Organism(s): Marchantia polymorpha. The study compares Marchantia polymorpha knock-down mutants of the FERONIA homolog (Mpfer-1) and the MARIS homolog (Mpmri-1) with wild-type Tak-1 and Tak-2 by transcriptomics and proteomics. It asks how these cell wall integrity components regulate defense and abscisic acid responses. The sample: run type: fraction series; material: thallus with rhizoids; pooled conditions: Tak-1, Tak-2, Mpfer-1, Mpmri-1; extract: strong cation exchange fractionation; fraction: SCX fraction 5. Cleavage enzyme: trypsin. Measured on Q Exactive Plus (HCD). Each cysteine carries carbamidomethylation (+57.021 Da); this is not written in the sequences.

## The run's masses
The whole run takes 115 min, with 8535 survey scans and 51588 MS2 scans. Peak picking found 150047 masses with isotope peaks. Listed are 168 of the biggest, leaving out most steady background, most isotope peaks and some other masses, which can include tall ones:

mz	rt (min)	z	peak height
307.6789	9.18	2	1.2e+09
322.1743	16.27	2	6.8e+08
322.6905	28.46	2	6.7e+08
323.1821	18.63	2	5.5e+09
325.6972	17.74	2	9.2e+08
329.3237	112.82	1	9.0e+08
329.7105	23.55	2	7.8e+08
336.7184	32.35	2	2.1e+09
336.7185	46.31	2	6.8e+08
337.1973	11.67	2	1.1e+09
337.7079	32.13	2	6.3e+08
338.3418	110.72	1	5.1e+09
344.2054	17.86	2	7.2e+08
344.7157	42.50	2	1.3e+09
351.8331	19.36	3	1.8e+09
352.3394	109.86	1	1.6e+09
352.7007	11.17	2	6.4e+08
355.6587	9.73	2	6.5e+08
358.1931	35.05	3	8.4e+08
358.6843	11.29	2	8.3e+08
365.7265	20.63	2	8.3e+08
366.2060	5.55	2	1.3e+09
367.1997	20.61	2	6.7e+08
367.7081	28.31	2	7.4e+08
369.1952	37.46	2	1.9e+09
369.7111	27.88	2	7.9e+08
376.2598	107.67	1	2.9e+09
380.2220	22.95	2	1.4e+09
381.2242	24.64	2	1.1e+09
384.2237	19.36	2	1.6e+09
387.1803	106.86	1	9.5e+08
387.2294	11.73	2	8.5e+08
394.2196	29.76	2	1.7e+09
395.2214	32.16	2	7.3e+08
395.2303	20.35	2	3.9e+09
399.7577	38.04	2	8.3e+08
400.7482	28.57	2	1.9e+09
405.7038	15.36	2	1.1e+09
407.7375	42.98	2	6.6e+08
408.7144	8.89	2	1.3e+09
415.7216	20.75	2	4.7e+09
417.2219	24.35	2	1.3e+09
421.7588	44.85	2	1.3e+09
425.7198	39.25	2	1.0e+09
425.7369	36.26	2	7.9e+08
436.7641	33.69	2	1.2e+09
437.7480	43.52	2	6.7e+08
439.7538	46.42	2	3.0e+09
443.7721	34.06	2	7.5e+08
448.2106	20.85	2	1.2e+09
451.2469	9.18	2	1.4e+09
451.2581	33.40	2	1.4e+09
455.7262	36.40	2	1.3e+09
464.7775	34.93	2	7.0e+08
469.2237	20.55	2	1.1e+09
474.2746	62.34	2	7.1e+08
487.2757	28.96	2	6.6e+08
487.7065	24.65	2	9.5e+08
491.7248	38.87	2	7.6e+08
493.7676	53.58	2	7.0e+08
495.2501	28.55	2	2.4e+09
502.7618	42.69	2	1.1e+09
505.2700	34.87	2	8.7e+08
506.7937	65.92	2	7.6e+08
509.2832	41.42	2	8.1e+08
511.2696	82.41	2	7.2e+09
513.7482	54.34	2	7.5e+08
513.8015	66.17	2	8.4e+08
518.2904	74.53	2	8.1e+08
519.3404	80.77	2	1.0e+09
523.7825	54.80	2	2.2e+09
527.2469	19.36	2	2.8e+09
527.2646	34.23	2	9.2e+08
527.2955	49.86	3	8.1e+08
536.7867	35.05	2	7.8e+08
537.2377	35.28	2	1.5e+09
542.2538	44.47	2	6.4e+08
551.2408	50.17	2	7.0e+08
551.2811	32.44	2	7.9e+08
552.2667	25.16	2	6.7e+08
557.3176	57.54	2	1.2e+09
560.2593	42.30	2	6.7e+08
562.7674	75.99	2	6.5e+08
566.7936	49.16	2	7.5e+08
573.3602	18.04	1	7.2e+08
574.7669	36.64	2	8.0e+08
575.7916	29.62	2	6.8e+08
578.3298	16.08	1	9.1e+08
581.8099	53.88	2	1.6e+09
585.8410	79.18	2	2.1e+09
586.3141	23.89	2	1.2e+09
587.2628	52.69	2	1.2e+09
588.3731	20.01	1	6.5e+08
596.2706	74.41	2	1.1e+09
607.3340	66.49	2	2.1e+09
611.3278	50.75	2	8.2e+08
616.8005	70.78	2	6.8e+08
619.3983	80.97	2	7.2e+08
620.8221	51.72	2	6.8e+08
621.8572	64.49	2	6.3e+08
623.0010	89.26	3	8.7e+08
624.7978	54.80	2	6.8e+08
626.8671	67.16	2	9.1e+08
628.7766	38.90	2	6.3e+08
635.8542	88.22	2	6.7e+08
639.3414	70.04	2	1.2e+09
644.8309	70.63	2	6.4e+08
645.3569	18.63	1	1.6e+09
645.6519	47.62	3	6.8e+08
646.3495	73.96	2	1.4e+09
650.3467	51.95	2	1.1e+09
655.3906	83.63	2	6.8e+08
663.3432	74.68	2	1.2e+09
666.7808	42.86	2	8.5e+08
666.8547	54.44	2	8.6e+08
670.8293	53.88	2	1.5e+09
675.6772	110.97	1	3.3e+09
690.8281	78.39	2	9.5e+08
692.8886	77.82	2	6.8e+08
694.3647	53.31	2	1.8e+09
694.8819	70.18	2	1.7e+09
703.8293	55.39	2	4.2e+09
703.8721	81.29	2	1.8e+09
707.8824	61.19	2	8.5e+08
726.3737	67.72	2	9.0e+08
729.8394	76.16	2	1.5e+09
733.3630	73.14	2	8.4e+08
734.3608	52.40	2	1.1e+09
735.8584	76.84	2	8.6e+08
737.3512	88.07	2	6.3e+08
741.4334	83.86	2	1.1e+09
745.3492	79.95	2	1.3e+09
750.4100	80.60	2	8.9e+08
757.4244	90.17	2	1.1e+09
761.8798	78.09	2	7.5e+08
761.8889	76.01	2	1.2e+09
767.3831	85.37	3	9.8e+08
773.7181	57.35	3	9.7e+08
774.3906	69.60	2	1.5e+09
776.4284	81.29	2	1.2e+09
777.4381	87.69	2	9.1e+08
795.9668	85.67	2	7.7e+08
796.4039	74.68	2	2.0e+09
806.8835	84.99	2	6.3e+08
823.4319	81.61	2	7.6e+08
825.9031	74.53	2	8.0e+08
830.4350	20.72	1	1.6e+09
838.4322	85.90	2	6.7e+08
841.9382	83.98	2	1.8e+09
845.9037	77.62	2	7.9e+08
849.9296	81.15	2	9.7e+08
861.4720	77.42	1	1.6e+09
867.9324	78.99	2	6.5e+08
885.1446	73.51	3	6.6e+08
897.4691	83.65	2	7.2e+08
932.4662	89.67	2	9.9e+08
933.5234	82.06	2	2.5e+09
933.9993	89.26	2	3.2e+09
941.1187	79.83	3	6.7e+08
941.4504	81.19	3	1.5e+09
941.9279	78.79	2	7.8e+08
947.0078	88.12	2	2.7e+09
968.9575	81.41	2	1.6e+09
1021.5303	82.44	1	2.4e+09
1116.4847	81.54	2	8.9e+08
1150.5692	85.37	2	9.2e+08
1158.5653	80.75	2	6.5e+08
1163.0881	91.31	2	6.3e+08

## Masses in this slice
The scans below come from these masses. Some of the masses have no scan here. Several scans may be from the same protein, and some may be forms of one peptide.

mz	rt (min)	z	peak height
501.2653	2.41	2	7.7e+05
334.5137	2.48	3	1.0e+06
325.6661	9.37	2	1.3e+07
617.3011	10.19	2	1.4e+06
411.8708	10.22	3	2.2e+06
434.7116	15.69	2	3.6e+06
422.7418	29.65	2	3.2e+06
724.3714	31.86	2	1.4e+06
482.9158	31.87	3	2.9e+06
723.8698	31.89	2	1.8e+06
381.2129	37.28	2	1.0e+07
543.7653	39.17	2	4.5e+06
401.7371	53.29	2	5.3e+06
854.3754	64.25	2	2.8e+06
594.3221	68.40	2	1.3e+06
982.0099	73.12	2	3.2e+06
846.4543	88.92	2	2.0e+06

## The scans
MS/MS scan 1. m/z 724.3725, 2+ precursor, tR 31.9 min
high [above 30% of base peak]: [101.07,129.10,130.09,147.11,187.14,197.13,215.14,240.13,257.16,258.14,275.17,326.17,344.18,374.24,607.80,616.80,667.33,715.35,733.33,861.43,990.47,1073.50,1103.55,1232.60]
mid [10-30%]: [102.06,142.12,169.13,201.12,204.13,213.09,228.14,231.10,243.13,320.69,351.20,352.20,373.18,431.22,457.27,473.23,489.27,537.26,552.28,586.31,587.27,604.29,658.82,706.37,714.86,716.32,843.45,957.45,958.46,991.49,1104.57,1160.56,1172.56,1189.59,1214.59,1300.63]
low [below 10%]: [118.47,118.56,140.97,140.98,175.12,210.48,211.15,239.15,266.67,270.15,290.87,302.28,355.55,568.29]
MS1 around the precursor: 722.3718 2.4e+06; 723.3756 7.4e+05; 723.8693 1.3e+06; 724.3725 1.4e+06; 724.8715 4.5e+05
Candidate sequences: {"LTELEKEDDVQK with an M+1 precursor": "high, 99%"}
From: Autophagy-related protein 16 domain-containing protein (AXG93_4201s1020, A0A176WBJ5)
Interpreted peaks: y1 = 147.11; y2 = 275.17; y3 = 374.24; y4 = 489.27; y5 = 604.29; y6 = 733.33; y7 = 861.43; y7^2 = 431.22; y8 = 990.47; y9 = 1103.55; y9^2 = 552.28; y10 = 1232.60; y10^2 = 616.80; y11^2 = 667.33; b2 = 215.14; b3 = 344.18; b4 = 457.27; b5 = 586.31; b7 = 843.45; b8 = 958.46; b9 = 1073.50; b9^2 = 537.26; b10 = 1172.56; b11 = 1300.63; y1-H2O = 129.10; y1-NH3 = 130.09; y2-H2O = 257.16; y2-NH3 = 258.14; y5-NH3 = 587.27; y6-NH3 = 716.32; y10-H2O = 1214.59; y10-H2O^2 = 607.80; y11-NH3^2 = 658.82; b2-H2O = 197.13; b3-H2O = 326.17; b5-H2O = 568.29; a2 = 187.14; p-H2O^2 = 714.86; p-NH3^2 = 715.35; internal-TE-H2O = 213.09; internal-VQ = 228.14; internal-TE = 231.10; internal-EL = 243.13; internal-TELE = 473.23; imm Q = 101.07; imm E = 102.06

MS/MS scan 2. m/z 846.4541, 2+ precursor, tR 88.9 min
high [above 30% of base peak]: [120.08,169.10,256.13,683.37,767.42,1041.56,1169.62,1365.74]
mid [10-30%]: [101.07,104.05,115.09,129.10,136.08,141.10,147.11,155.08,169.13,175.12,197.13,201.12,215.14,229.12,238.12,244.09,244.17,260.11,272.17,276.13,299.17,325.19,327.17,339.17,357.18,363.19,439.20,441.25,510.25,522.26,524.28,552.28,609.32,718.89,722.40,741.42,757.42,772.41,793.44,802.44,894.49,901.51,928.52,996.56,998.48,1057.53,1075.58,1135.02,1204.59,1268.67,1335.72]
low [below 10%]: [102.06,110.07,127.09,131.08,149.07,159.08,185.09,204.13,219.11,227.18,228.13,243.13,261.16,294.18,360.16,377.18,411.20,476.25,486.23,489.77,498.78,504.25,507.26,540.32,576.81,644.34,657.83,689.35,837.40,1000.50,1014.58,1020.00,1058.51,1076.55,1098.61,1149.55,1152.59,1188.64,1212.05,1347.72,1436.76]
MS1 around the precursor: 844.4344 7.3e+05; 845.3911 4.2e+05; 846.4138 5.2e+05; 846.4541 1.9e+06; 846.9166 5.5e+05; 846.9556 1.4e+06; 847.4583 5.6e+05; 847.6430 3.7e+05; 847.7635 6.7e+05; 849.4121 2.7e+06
Candidate sequences: {"ASPAPVQFTALVFTDK": "high, 99%"}
From: tRNA ligase phosphodiesterase domain-containing protein (Mp_1g05970, A0AAF6AM02)
Interpreted peaks: y1 = 147.11; y3 = 363.19; y4 = 510.25; y5 = 609.32; y6 = 722.40; y7 = 793.44; y8 = 894.49; y9 = 1041.56; y10 = 1169.62; y11 = 1268.67; y12 = 1365.74; y12^2 = 683.37; y13 = 1436.76; y13^2 = 718.89; y14^2 = 767.42; b2 = 159.08; b3 = 256.13; b4 = 327.17; y1-H2O = 129.10; y10-NH3 = 1152.59; y10-NH3^2 = 576.81; y12-H2O = 1347.72; b3-H2O = 238.12; a2 = 131.08; a3 = 228.13; a4 = 299.17; internal-PVQ = 325.19; internal-QFT = 377.18; internal-VQFT = 476.25; internal-PVQFTA = 644.34; imm Q = 101.07; imm F = 120.08

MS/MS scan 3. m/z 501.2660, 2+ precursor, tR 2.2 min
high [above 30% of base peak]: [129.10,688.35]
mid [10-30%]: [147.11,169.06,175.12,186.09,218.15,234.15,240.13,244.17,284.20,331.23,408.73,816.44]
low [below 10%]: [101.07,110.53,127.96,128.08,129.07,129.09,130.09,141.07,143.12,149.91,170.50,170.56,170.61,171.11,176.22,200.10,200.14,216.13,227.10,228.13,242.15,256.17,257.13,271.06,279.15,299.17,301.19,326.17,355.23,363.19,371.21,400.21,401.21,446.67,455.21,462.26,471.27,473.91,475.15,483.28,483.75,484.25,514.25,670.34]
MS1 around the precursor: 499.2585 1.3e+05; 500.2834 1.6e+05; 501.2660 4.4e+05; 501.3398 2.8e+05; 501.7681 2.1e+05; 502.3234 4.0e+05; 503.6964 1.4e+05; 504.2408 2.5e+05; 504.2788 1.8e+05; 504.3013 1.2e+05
Candidate sequences: {"GQKPEVESK": "high, 99%"}
From: tRNA ligase phosphodiesterase domain-containing protein (Mp_1g05970, A0AAF6AM02)
Interpreted peaks: y1 = 147.11; y2 = 234.15; y3 = 363.19; y4 = 462.26; y6 = 688.35; y7 = 816.44; y7^2 = 408.73; b2 = 186.09; y1-H2O = 129.10; y1-NH3 = 130.09; y2-H2O = 216.13; y6-H2O = 670.34; y7-NH3^2 = 400.21; b2-NH3 = 169.06; internal-PEV = 326.17; internal-PEVE = 455.21; imm Q = 101.07

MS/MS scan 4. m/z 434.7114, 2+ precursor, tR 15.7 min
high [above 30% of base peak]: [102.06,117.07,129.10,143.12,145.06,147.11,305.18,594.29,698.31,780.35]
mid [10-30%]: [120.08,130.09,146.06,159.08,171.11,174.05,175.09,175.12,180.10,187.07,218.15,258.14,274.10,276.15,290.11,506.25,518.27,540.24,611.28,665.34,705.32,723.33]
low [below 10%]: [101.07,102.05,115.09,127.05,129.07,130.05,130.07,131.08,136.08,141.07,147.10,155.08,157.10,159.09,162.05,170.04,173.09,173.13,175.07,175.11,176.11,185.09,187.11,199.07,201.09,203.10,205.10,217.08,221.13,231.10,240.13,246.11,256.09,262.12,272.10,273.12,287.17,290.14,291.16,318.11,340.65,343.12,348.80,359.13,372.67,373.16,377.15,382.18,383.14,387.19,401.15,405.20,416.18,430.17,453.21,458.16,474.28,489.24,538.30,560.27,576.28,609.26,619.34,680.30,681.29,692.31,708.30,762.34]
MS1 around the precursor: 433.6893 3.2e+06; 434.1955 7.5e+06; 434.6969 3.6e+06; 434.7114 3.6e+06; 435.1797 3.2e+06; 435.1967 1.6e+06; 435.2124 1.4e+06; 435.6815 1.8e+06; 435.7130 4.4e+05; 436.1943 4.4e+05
Candidate sequences: {"AVSASYDR": "fairly high, 95%"}
From: Autophagy-related protein 16 domain-containing protein (AXG93_4201s1020, A0A176WBJ5)
Interpreted peaks: y1 = 175.12; y2 = 290.14; y3 = 453.21; y4 = 540.24; y5 = 611.28; y6 = 698.31; b2 = 171.11; b3 = 258.14; y2-NH3 = 273.12; y6-H2O = 680.30; y6-NH3 = 681.29; y6-H2O^2 = 340.65; y7-NH3 = 780.35; b3-H2O = 240.13; a2 = 143.12; internal-SAS = 246.11; imm Y = 136.08

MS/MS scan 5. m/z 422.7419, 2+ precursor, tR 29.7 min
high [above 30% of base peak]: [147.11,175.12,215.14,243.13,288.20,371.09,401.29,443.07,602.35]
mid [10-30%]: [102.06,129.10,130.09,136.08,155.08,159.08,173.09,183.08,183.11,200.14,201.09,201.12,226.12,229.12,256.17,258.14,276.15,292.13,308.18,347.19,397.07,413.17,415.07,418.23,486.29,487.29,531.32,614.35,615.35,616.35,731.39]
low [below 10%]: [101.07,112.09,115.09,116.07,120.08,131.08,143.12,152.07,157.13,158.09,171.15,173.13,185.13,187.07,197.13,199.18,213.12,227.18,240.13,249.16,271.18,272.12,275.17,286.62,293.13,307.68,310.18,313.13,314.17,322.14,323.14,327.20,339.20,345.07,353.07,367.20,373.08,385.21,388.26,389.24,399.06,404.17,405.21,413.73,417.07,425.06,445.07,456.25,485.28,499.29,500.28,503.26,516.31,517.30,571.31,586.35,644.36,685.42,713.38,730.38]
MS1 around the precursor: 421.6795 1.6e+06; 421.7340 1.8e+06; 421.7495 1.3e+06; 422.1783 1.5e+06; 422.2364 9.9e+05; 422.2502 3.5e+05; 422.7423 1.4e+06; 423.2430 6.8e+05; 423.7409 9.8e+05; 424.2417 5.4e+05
Candidate sequences: {"LEALAAEK": "high, 99%"}
From: C2H2-type domain-containing protein (AXG93_2189s1090, A0A176WSI0)
Interpreted peaks: y1 = 147.11; y2 = 276.15; y3 = 347.19; y4 = 418.23; y5 = 531.32; y6 = 602.35; y7 = 731.39; b2 = 243.13; b3 = 314.17; y1-H2O = 129.10; y1-NH3 = 130.09; y2-H2O = 258.14; y7-H2O = 713.38; a2 = 215.14; internal-ALA = 256.17; internal-AAE = 272.12; internal-ALAA = 327.20; internal-EALA = 385.21; imm E = 102.06

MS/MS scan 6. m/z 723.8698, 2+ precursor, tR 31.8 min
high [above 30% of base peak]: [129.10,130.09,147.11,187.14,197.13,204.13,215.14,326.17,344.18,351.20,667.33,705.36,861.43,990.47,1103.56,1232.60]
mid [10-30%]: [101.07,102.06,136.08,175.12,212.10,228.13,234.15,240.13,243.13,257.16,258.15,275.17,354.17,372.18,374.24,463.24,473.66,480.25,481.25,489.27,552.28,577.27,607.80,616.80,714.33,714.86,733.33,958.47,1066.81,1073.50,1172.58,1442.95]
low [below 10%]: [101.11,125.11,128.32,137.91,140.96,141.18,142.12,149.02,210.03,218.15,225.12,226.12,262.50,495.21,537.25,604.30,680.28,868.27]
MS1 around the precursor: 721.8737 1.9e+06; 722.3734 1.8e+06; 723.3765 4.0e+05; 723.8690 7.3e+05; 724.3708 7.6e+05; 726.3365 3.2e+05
Candidate sequences: {"LTELEKEDDVQK": "high, 99%"}
From: Autophagy-related protein 16 domain-containing protein (AXG93_4201s1020, A0A176WBJ5)
Interpreted peaks: y1 = 147.11; y2 = 275.17; y3 = 374.24; y4 = 489.27; y5 = 604.30; y6 = 733.33; y7 = 861.43; y8 = 990.47; y9 = 1103.56; y9^2 = 552.28; y10 = 1232.60; y10^2 = 616.80; y11^2 = 667.33; b2 = 215.14; b3 = 344.18; b8 = 958.47; b9 = 1073.50; b9^2 = 537.25; b10 = 1172.58; y1-H2O = 129.10; y1-NH3 = 130.09; y2-H2O = 257.16; y2-NH3 = 258.15; y10-H2O^2 = 607.80; b2-H2O = 197.13; b3-H2O = 326.17; a2 = 187.14; p-H2O^2 = 714.86; internal-EL-H2O = 225.12; internal-VQ = 228.13; internal-EL = 243.13; internal-ELE-H2O = 354.17; internal-ELE = 372.18; imm Q = 101.07; imm K = 101.11; imm E = 102.06

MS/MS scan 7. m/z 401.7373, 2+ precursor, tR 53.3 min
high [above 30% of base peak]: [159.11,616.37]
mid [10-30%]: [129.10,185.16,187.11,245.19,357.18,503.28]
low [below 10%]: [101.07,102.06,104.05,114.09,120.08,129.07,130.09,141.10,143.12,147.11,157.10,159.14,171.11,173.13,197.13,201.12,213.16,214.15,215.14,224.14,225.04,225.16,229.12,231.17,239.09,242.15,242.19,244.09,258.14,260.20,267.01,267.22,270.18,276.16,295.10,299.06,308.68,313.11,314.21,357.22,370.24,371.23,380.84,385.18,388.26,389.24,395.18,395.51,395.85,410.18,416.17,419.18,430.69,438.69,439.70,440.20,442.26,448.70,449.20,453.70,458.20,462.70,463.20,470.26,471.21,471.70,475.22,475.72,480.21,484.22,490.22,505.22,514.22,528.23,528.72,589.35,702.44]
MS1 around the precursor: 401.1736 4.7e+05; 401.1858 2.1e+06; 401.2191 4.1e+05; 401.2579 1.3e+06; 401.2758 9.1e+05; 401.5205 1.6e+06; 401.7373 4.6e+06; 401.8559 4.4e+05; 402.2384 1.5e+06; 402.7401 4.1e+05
Candidate sequences: {"SVLDQLK": "fairly high, 95%"}
From: tRNA ligase phosphodiesterase domain-containing protein (Mp_1g05970, A0AAF6AM02)
Interpreted peaks: y1 = 147.11; y2 = 260.20; y3 = 388.26; y4 = 503.28; y5 = 616.37; y5^2 = 308.68; b2 = 187.11; y1-H2O = 129.10; y1-NH3 = 130.09; y2-H2O = 242.19; y3-H2O = 370.24; y3-NH3 = 371.23; a2 = 159.11; internal-VL-CO = 185.16; internal-LD-CO = 201.12; internal-VL = 213.16; internal-QL-CO = 214.15; internal-LD = 229.12; internal-QL = 242.15; internal-DQ = 244.09; internal-LDQ = 357.18; internal-LDQL = 470.26; imm Q = 101.07

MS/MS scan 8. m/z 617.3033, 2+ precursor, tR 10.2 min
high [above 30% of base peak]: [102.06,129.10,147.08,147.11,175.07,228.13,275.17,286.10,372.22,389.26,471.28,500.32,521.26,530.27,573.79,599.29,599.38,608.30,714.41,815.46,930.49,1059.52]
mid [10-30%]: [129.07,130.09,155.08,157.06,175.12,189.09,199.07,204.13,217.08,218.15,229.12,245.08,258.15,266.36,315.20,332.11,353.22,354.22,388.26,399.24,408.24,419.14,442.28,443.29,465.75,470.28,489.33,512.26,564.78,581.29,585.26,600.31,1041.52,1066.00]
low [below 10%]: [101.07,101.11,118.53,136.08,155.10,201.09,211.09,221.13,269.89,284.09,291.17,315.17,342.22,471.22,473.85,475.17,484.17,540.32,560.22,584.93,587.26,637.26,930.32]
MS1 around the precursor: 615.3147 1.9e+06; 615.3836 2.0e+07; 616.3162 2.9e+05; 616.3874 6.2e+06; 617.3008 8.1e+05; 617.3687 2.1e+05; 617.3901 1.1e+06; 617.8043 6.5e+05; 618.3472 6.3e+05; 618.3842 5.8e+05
Candidate sequences: {"SSEDTDVKGPAK": "high, 99%"}
From: tRNA ligase phosphodiesterase domain-containing protein (Mp_1g05970, A0AAF6AM02)
Interpreted peaks: y1 = 147.11; y2 = 218.15; y3 = 315.20; y4 = 372.22; y5 = 500.32; y6 = 599.38; y7 = 714.41; y8 = 815.46; y8^2 = 408.24; y9 = 930.49; y9^2 = 465.75; y10 = 1059.52; y10^2 = 530.27; y11^2 = 573.79; b2 = 175.07; b4 = 419.14; y1-H2O = 129.10; y1-NH3 = 130.09; y4-H2O = 354.22; y10-H2O = 1041.52; y10-H2O^2 = 521.26; y11-H2O^2 = 564.78; b2-H2O = 157.06; b3-H2O = 286.10; a2 = 147.08; p-H2O^2 = 608.30; internal-GP = 155.08; internal-SE-CO = 189.09; internal-SE-H2O = 199.07; internal-SE = 217.08; internal-ED = 245.08; internal-SED = 332.11; imm K = 101.11; imm E = 102.06

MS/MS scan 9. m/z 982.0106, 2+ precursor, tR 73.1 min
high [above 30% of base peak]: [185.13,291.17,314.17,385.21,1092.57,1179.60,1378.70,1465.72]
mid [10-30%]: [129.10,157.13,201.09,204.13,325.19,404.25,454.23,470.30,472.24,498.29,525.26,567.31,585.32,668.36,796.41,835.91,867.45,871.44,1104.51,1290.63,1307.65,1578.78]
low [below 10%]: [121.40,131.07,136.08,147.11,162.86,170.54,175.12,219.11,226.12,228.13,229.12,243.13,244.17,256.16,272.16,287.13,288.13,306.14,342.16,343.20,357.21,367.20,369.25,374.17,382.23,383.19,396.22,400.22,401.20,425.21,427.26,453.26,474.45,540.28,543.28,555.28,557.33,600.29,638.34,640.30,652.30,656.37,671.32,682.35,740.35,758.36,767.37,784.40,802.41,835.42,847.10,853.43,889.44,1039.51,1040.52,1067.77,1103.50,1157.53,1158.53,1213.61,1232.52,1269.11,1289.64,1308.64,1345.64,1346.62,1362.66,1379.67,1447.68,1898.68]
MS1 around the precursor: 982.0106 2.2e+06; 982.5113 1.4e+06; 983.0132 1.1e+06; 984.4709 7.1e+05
Candidate sequences: {"ALEAISAQSPQAQTYLSGK": "high, 99%"}
From: tRNA ligase phosphodiesterase domain-containing protein (Mp_1g05970, A0AAF6AM02)
Interpreted peaks: y1 = 147.11; y2 = 204.13; y3 = 291.17; y4 = 404.25; y5 = 567.31; y6 = 668.36; y8 = 867.45; y10 = 1092.57; y11 = 1179.60; y12 = 1307.65; y13 = 1378.70; y14 = 1465.72; b2 = 185.13; b3 = 314.17; b4 = 385.21; b5 = 498.29; b6 = 585.32; b7 = 656.37; b9 = 871.44; y1-H2O = 129.10; y12-H2O = 1289.64; y12-NH3 = 1290.63; b4-H2O = 367.20; b7-H2O = 638.34; b9-H2O = 853.43; b14-NH3 = 1379.67; a2 = 157.13; a4 = 357.21; a5 = 470.30; a6 = 557.33; internal-EA = 201.09; internal-PQ = 226.12; internal-LE = 243.13; internal-AIS = 272.16; internal-SAQ = 287.13; internal-AISA = 343.20; internal-SAQS = 374.17; internal-ISAQ = 400.22; internal-EAIS = 401.20; internal-PQAQ = 425.21; internal-LEAI = 427.26; imm Y = 136.08

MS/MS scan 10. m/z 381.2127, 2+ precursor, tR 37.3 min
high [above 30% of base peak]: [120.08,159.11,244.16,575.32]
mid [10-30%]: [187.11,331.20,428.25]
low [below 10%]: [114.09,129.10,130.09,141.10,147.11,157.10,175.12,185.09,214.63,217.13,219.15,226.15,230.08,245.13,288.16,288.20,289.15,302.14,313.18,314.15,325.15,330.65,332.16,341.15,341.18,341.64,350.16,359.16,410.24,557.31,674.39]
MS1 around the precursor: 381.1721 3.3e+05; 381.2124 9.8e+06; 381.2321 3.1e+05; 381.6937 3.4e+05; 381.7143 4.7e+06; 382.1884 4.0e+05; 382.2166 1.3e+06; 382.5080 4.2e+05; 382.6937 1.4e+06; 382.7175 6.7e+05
Candidate sequences: {"SVDGAKGK": "low, 60%", "SVEKGNK": "very low, 10%"}
From: Uncharacterized protein (AXG93_312s1060, A0A176W6J3), if the peptide is right
Interpreted peaks, assuming the first: y1 = 147.11; y6 = 575.32; y6^2 = 288.16; y7 = 674.39; b2 = 187.11; b3 = 302.14; b4 = 359.16; y1-H2O = 129.10; y1-NH3 = 130.09; y6-H2O = 557.31; b4-H2O = 341.15; a2 = 159.11

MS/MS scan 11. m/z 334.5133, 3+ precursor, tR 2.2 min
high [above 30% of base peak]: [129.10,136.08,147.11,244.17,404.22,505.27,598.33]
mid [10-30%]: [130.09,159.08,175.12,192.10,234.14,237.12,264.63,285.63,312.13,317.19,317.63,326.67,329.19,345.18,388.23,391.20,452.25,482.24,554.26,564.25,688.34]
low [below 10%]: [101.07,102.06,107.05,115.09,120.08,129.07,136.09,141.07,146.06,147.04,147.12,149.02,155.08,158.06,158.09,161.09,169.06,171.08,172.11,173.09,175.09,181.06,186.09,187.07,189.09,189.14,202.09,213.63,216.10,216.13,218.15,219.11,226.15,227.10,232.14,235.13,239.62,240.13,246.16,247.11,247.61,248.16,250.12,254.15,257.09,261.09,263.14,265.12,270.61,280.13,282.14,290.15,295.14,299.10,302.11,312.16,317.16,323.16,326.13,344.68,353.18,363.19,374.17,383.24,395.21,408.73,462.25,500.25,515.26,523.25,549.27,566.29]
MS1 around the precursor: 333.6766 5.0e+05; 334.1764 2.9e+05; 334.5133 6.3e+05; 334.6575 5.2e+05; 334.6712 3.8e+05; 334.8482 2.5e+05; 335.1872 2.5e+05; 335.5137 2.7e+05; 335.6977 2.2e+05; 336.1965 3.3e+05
The same neutral mass as scan 3, at another charge and at about the same time. Recurring here: that scan's b2, y1, y2, y3, y4, y6 and y7^2.
Candidate sequences: {"GQKPEVESK": "fairly high, 90%"}
From: tRNA ligase phosphodiesterase domain-containing protein (Mp_1g05970, A0AAF6AM02)
Interpreted peaks: y1 = 147.11; y2 = 234.14; y3 = 363.19; y4 = 462.25; y6 = 688.34; y6^2 = 344.68; y7^2 = 408.73; b2 = 186.09; y1-H2O = 129.10; y1-NH3 = 130.09; y2-H2O = 216.13; y3-H2O = 345.18; y3-H2O^2 = 173.09; b2-NH3 = 169.06; b5-NH3 = 523.25; a2 = 158.09; imm Q = 101.07; imm E = 102.06

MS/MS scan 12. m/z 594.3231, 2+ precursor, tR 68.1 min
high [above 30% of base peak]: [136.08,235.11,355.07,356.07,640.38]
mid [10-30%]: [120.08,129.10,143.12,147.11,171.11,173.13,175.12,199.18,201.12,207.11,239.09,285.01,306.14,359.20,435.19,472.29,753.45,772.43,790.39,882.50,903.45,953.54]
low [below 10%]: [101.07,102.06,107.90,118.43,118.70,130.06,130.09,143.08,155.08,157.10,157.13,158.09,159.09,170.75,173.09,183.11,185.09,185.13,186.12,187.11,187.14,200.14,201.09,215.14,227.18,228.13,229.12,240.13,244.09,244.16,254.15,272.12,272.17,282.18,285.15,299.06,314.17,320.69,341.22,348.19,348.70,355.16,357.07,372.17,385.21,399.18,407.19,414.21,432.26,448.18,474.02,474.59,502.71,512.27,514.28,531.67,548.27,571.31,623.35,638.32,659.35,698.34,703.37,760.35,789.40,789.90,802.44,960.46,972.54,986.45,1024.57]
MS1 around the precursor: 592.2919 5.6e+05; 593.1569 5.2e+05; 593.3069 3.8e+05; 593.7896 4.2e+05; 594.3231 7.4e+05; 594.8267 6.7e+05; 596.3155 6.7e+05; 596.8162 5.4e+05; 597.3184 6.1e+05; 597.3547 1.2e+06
Candidate sequences: {"YAAELPAISPR": "high, 99%"}
From: FHA domain-containing protein (Mp_3g22890, A0AAF6B3R7)
Interpreted peaks: y1 = 175.12; y2 = 272.17; y3 = 359.20; y4 = 472.29; y6 = 640.38; y6^2 = 320.69; y7 = 753.45; y8 = 882.50; y9 = 953.54; y10 = 1024.57; b2 = 235.11; b3 = 306.14; b4 = 435.19; b5 = 548.27; y1-NH3 = 158.09; y6-NH3 = 623.35; b7-H2O = 698.34; a2 = 207.11; a4 = 407.19; internal-AAE = 272.12; internal-LPA = 282.18; internal-AEL = 314.17; internal-AAEL = 385.21; imm E = 102.06; imm Y = 136.08

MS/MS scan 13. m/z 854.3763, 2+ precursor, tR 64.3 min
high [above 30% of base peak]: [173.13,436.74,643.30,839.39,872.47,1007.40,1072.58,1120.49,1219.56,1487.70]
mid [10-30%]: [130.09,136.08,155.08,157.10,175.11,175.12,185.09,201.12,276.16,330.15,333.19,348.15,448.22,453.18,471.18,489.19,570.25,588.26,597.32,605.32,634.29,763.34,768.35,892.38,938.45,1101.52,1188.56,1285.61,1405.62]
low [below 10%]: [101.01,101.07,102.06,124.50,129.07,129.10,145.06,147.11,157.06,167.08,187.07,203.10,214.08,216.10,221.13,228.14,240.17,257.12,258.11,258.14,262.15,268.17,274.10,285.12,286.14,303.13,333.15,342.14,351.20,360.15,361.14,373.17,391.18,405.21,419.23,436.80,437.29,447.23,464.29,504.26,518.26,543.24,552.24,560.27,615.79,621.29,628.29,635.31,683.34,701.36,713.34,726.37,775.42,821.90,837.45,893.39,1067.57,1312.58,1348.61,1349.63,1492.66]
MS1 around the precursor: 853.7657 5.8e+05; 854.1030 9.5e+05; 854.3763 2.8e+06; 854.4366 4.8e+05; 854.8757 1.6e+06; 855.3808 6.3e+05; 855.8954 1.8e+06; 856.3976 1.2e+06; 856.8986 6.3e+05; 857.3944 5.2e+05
Candidate sequences: {"AGSSGEVIDEEWDASR": "high, 99%"}
From: C2H2-type domain-containing protein (AXG93_2189s1090, A0A176WSI0)
Interpreted peaks: y1 = 175.12; y2 = 262.15; y3 = 333.19; y4 = 448.22; y5 = 634.29; y6 = 763.34; y7 = 892.38; y8 = 1007.40; y9 = 1120.49; y10 = 1219.56; y11 = 1348.61; y12 = 1405.62; y13 = 1492.66; b2 = 129.07; b3 = 216.10; b4 = 303.13; b5 = 360.15; b6 = 489.19; b7 = 588.26; y9-NH3^2 = 552.24; b4-H2O = 285.12; b5-H2O = 342.14; b6-H2O = 471.18; b7-H2O = 570.25; b8-H2O = 683.34; a2 = 101.07; internal-SGE = 274.10; internal-GEV = 286.14; internal-SGEV = 373.17; imm E = 102.06

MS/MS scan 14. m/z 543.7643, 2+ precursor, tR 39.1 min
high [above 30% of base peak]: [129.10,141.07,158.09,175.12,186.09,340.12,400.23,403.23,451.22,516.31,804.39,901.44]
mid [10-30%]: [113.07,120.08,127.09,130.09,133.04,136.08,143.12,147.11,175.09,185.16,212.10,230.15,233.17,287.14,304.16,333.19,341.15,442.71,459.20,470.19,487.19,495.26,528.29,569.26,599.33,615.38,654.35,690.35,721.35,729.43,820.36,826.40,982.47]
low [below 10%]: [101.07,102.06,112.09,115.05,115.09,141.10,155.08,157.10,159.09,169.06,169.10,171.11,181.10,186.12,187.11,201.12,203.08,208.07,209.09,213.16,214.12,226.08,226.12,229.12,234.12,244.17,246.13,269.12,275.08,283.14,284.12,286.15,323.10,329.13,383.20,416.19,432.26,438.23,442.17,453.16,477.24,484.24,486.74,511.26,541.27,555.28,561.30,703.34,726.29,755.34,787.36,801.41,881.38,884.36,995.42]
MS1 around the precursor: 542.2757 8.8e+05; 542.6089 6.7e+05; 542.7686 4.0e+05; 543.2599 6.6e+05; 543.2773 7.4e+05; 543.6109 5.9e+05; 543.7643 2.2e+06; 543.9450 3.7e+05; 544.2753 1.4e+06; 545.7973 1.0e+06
Candidate sequences: {"NAPNEEVWK": "high, 99%"}
From: tRNA ligase phosphodiesterase domain-containing protein (Mp_1g05970, A0AAF6AM02)
Interpreted peaks: y1 = 147.11; y2 = 333.19; y3 = 432.26; y4 = 561.30; y5 = 690.35; y6 = 804.39; y7 = 901.44; y7^2 = 451.22; y8^2 = 486.74; b2 = 186.09; b3 = 283.14; y1-H2O = 129.10; y1-NH3 = 130.09; y6-NH3 = 787.36; y7-NH3^2 = 442.71; b2-NH3 = 169.06; a2 = 158.09; internal-PNEE = 470.19; internal-PNEEV = 569.26; internal-PNEEVW = 755.34; imm E = 102.06; imm W = 159.09

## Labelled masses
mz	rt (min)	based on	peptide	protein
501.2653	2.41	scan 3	GQKPEVESK	tRNA ligase phosphodiesterase domain-containing protein (A0AAF6AM02)
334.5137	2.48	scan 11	GQKPEVESK	tRNA ligase phosphodiesterase domain-containing protein (A0AAF6AM02)
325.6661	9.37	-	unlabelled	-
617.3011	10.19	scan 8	SSEDTDVKGPAK	tRNA ligase phosphodiesterase domain-containing protein (A0AAF6AM02)
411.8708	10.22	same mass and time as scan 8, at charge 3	SSEDTDVKGPAK	tRNA ligase phosphodiesterase domain-containing protein (A0AAF6AM02)
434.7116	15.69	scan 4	AVSASYDR	Autophagy-related protein 16 domain-containing protein (A0A176WBJ5)
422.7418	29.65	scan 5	LEALAAEK	C2H2-type domain-containing protein (A0A176WSI0)
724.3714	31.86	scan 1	LTELEKEDDVQK with an M+1 precursor	Autophagy-related protein 16 domain-containing protein (A0A176WBJ5)
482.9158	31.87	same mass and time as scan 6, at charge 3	LTELEKEDDVQK	Autophagy-related protein 16 domain-containing protein (A0A176WBJ5)
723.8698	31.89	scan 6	LTELEKEDDVQK	Autophagy-related protein 16 domain-containing protein (A0A176WBJ5)
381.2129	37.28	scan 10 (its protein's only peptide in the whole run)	SVDGAKGK (uncertain)	Uncharacterized protein (A0A176W6J3), if the peptide is right (rests on one peptide)
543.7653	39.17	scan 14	NAPNEEVWK	tRNA ligase phosphodiesterase domain-containing protein (A0AAF6AM02)
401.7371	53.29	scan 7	SVLDQLK	tRNA ligase phosphodiesterase domain-containing protein (A0AAF6AM02)
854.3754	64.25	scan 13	AGSSGEVIDEEWDASR	C2H2-type domain-containing protein (A0A176WSI0)
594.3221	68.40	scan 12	YAAELPAISPR	FHA domain-containing protein (A0AAF6B3R7)
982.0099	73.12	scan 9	ALEAISAQSPQAQTYLSGK	tRNA ligase phosphodiesterase domain-containing protein (A0AAF6AM02)
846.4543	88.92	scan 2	ASPAPVQFTALVFTDK	tRNA ligase phosphodiesterase domain-containing protein (A0AAF6AM02)

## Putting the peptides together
- Scans 1, 4 and 6: 2 peptides of Autophagy-related protein 16 domain-containing protein (AXG93_4201s1020, A0A176WBJ5). These scans cover residues 106-117 and 324-331 of its 509 residues.
- Scans 2, 3, 7, 8, 9, 11 and 14: 6 peptides of tRNA ligase phosphodiesterase domain-containing protein (Mp_1g05970, A0AAF6AM02). These scans cover residues 83-91, 96-107, 782-790, 957-963, 1001-1019 and 1051-1066 of its 1135 residues.
- Scans 5 and 13: 2 peptides of C2H2-type domain-containing protein (AXG93_2189s1090, A0A176WSI0). These scans cover residues 51-58 and 169-184 of its 413 residues.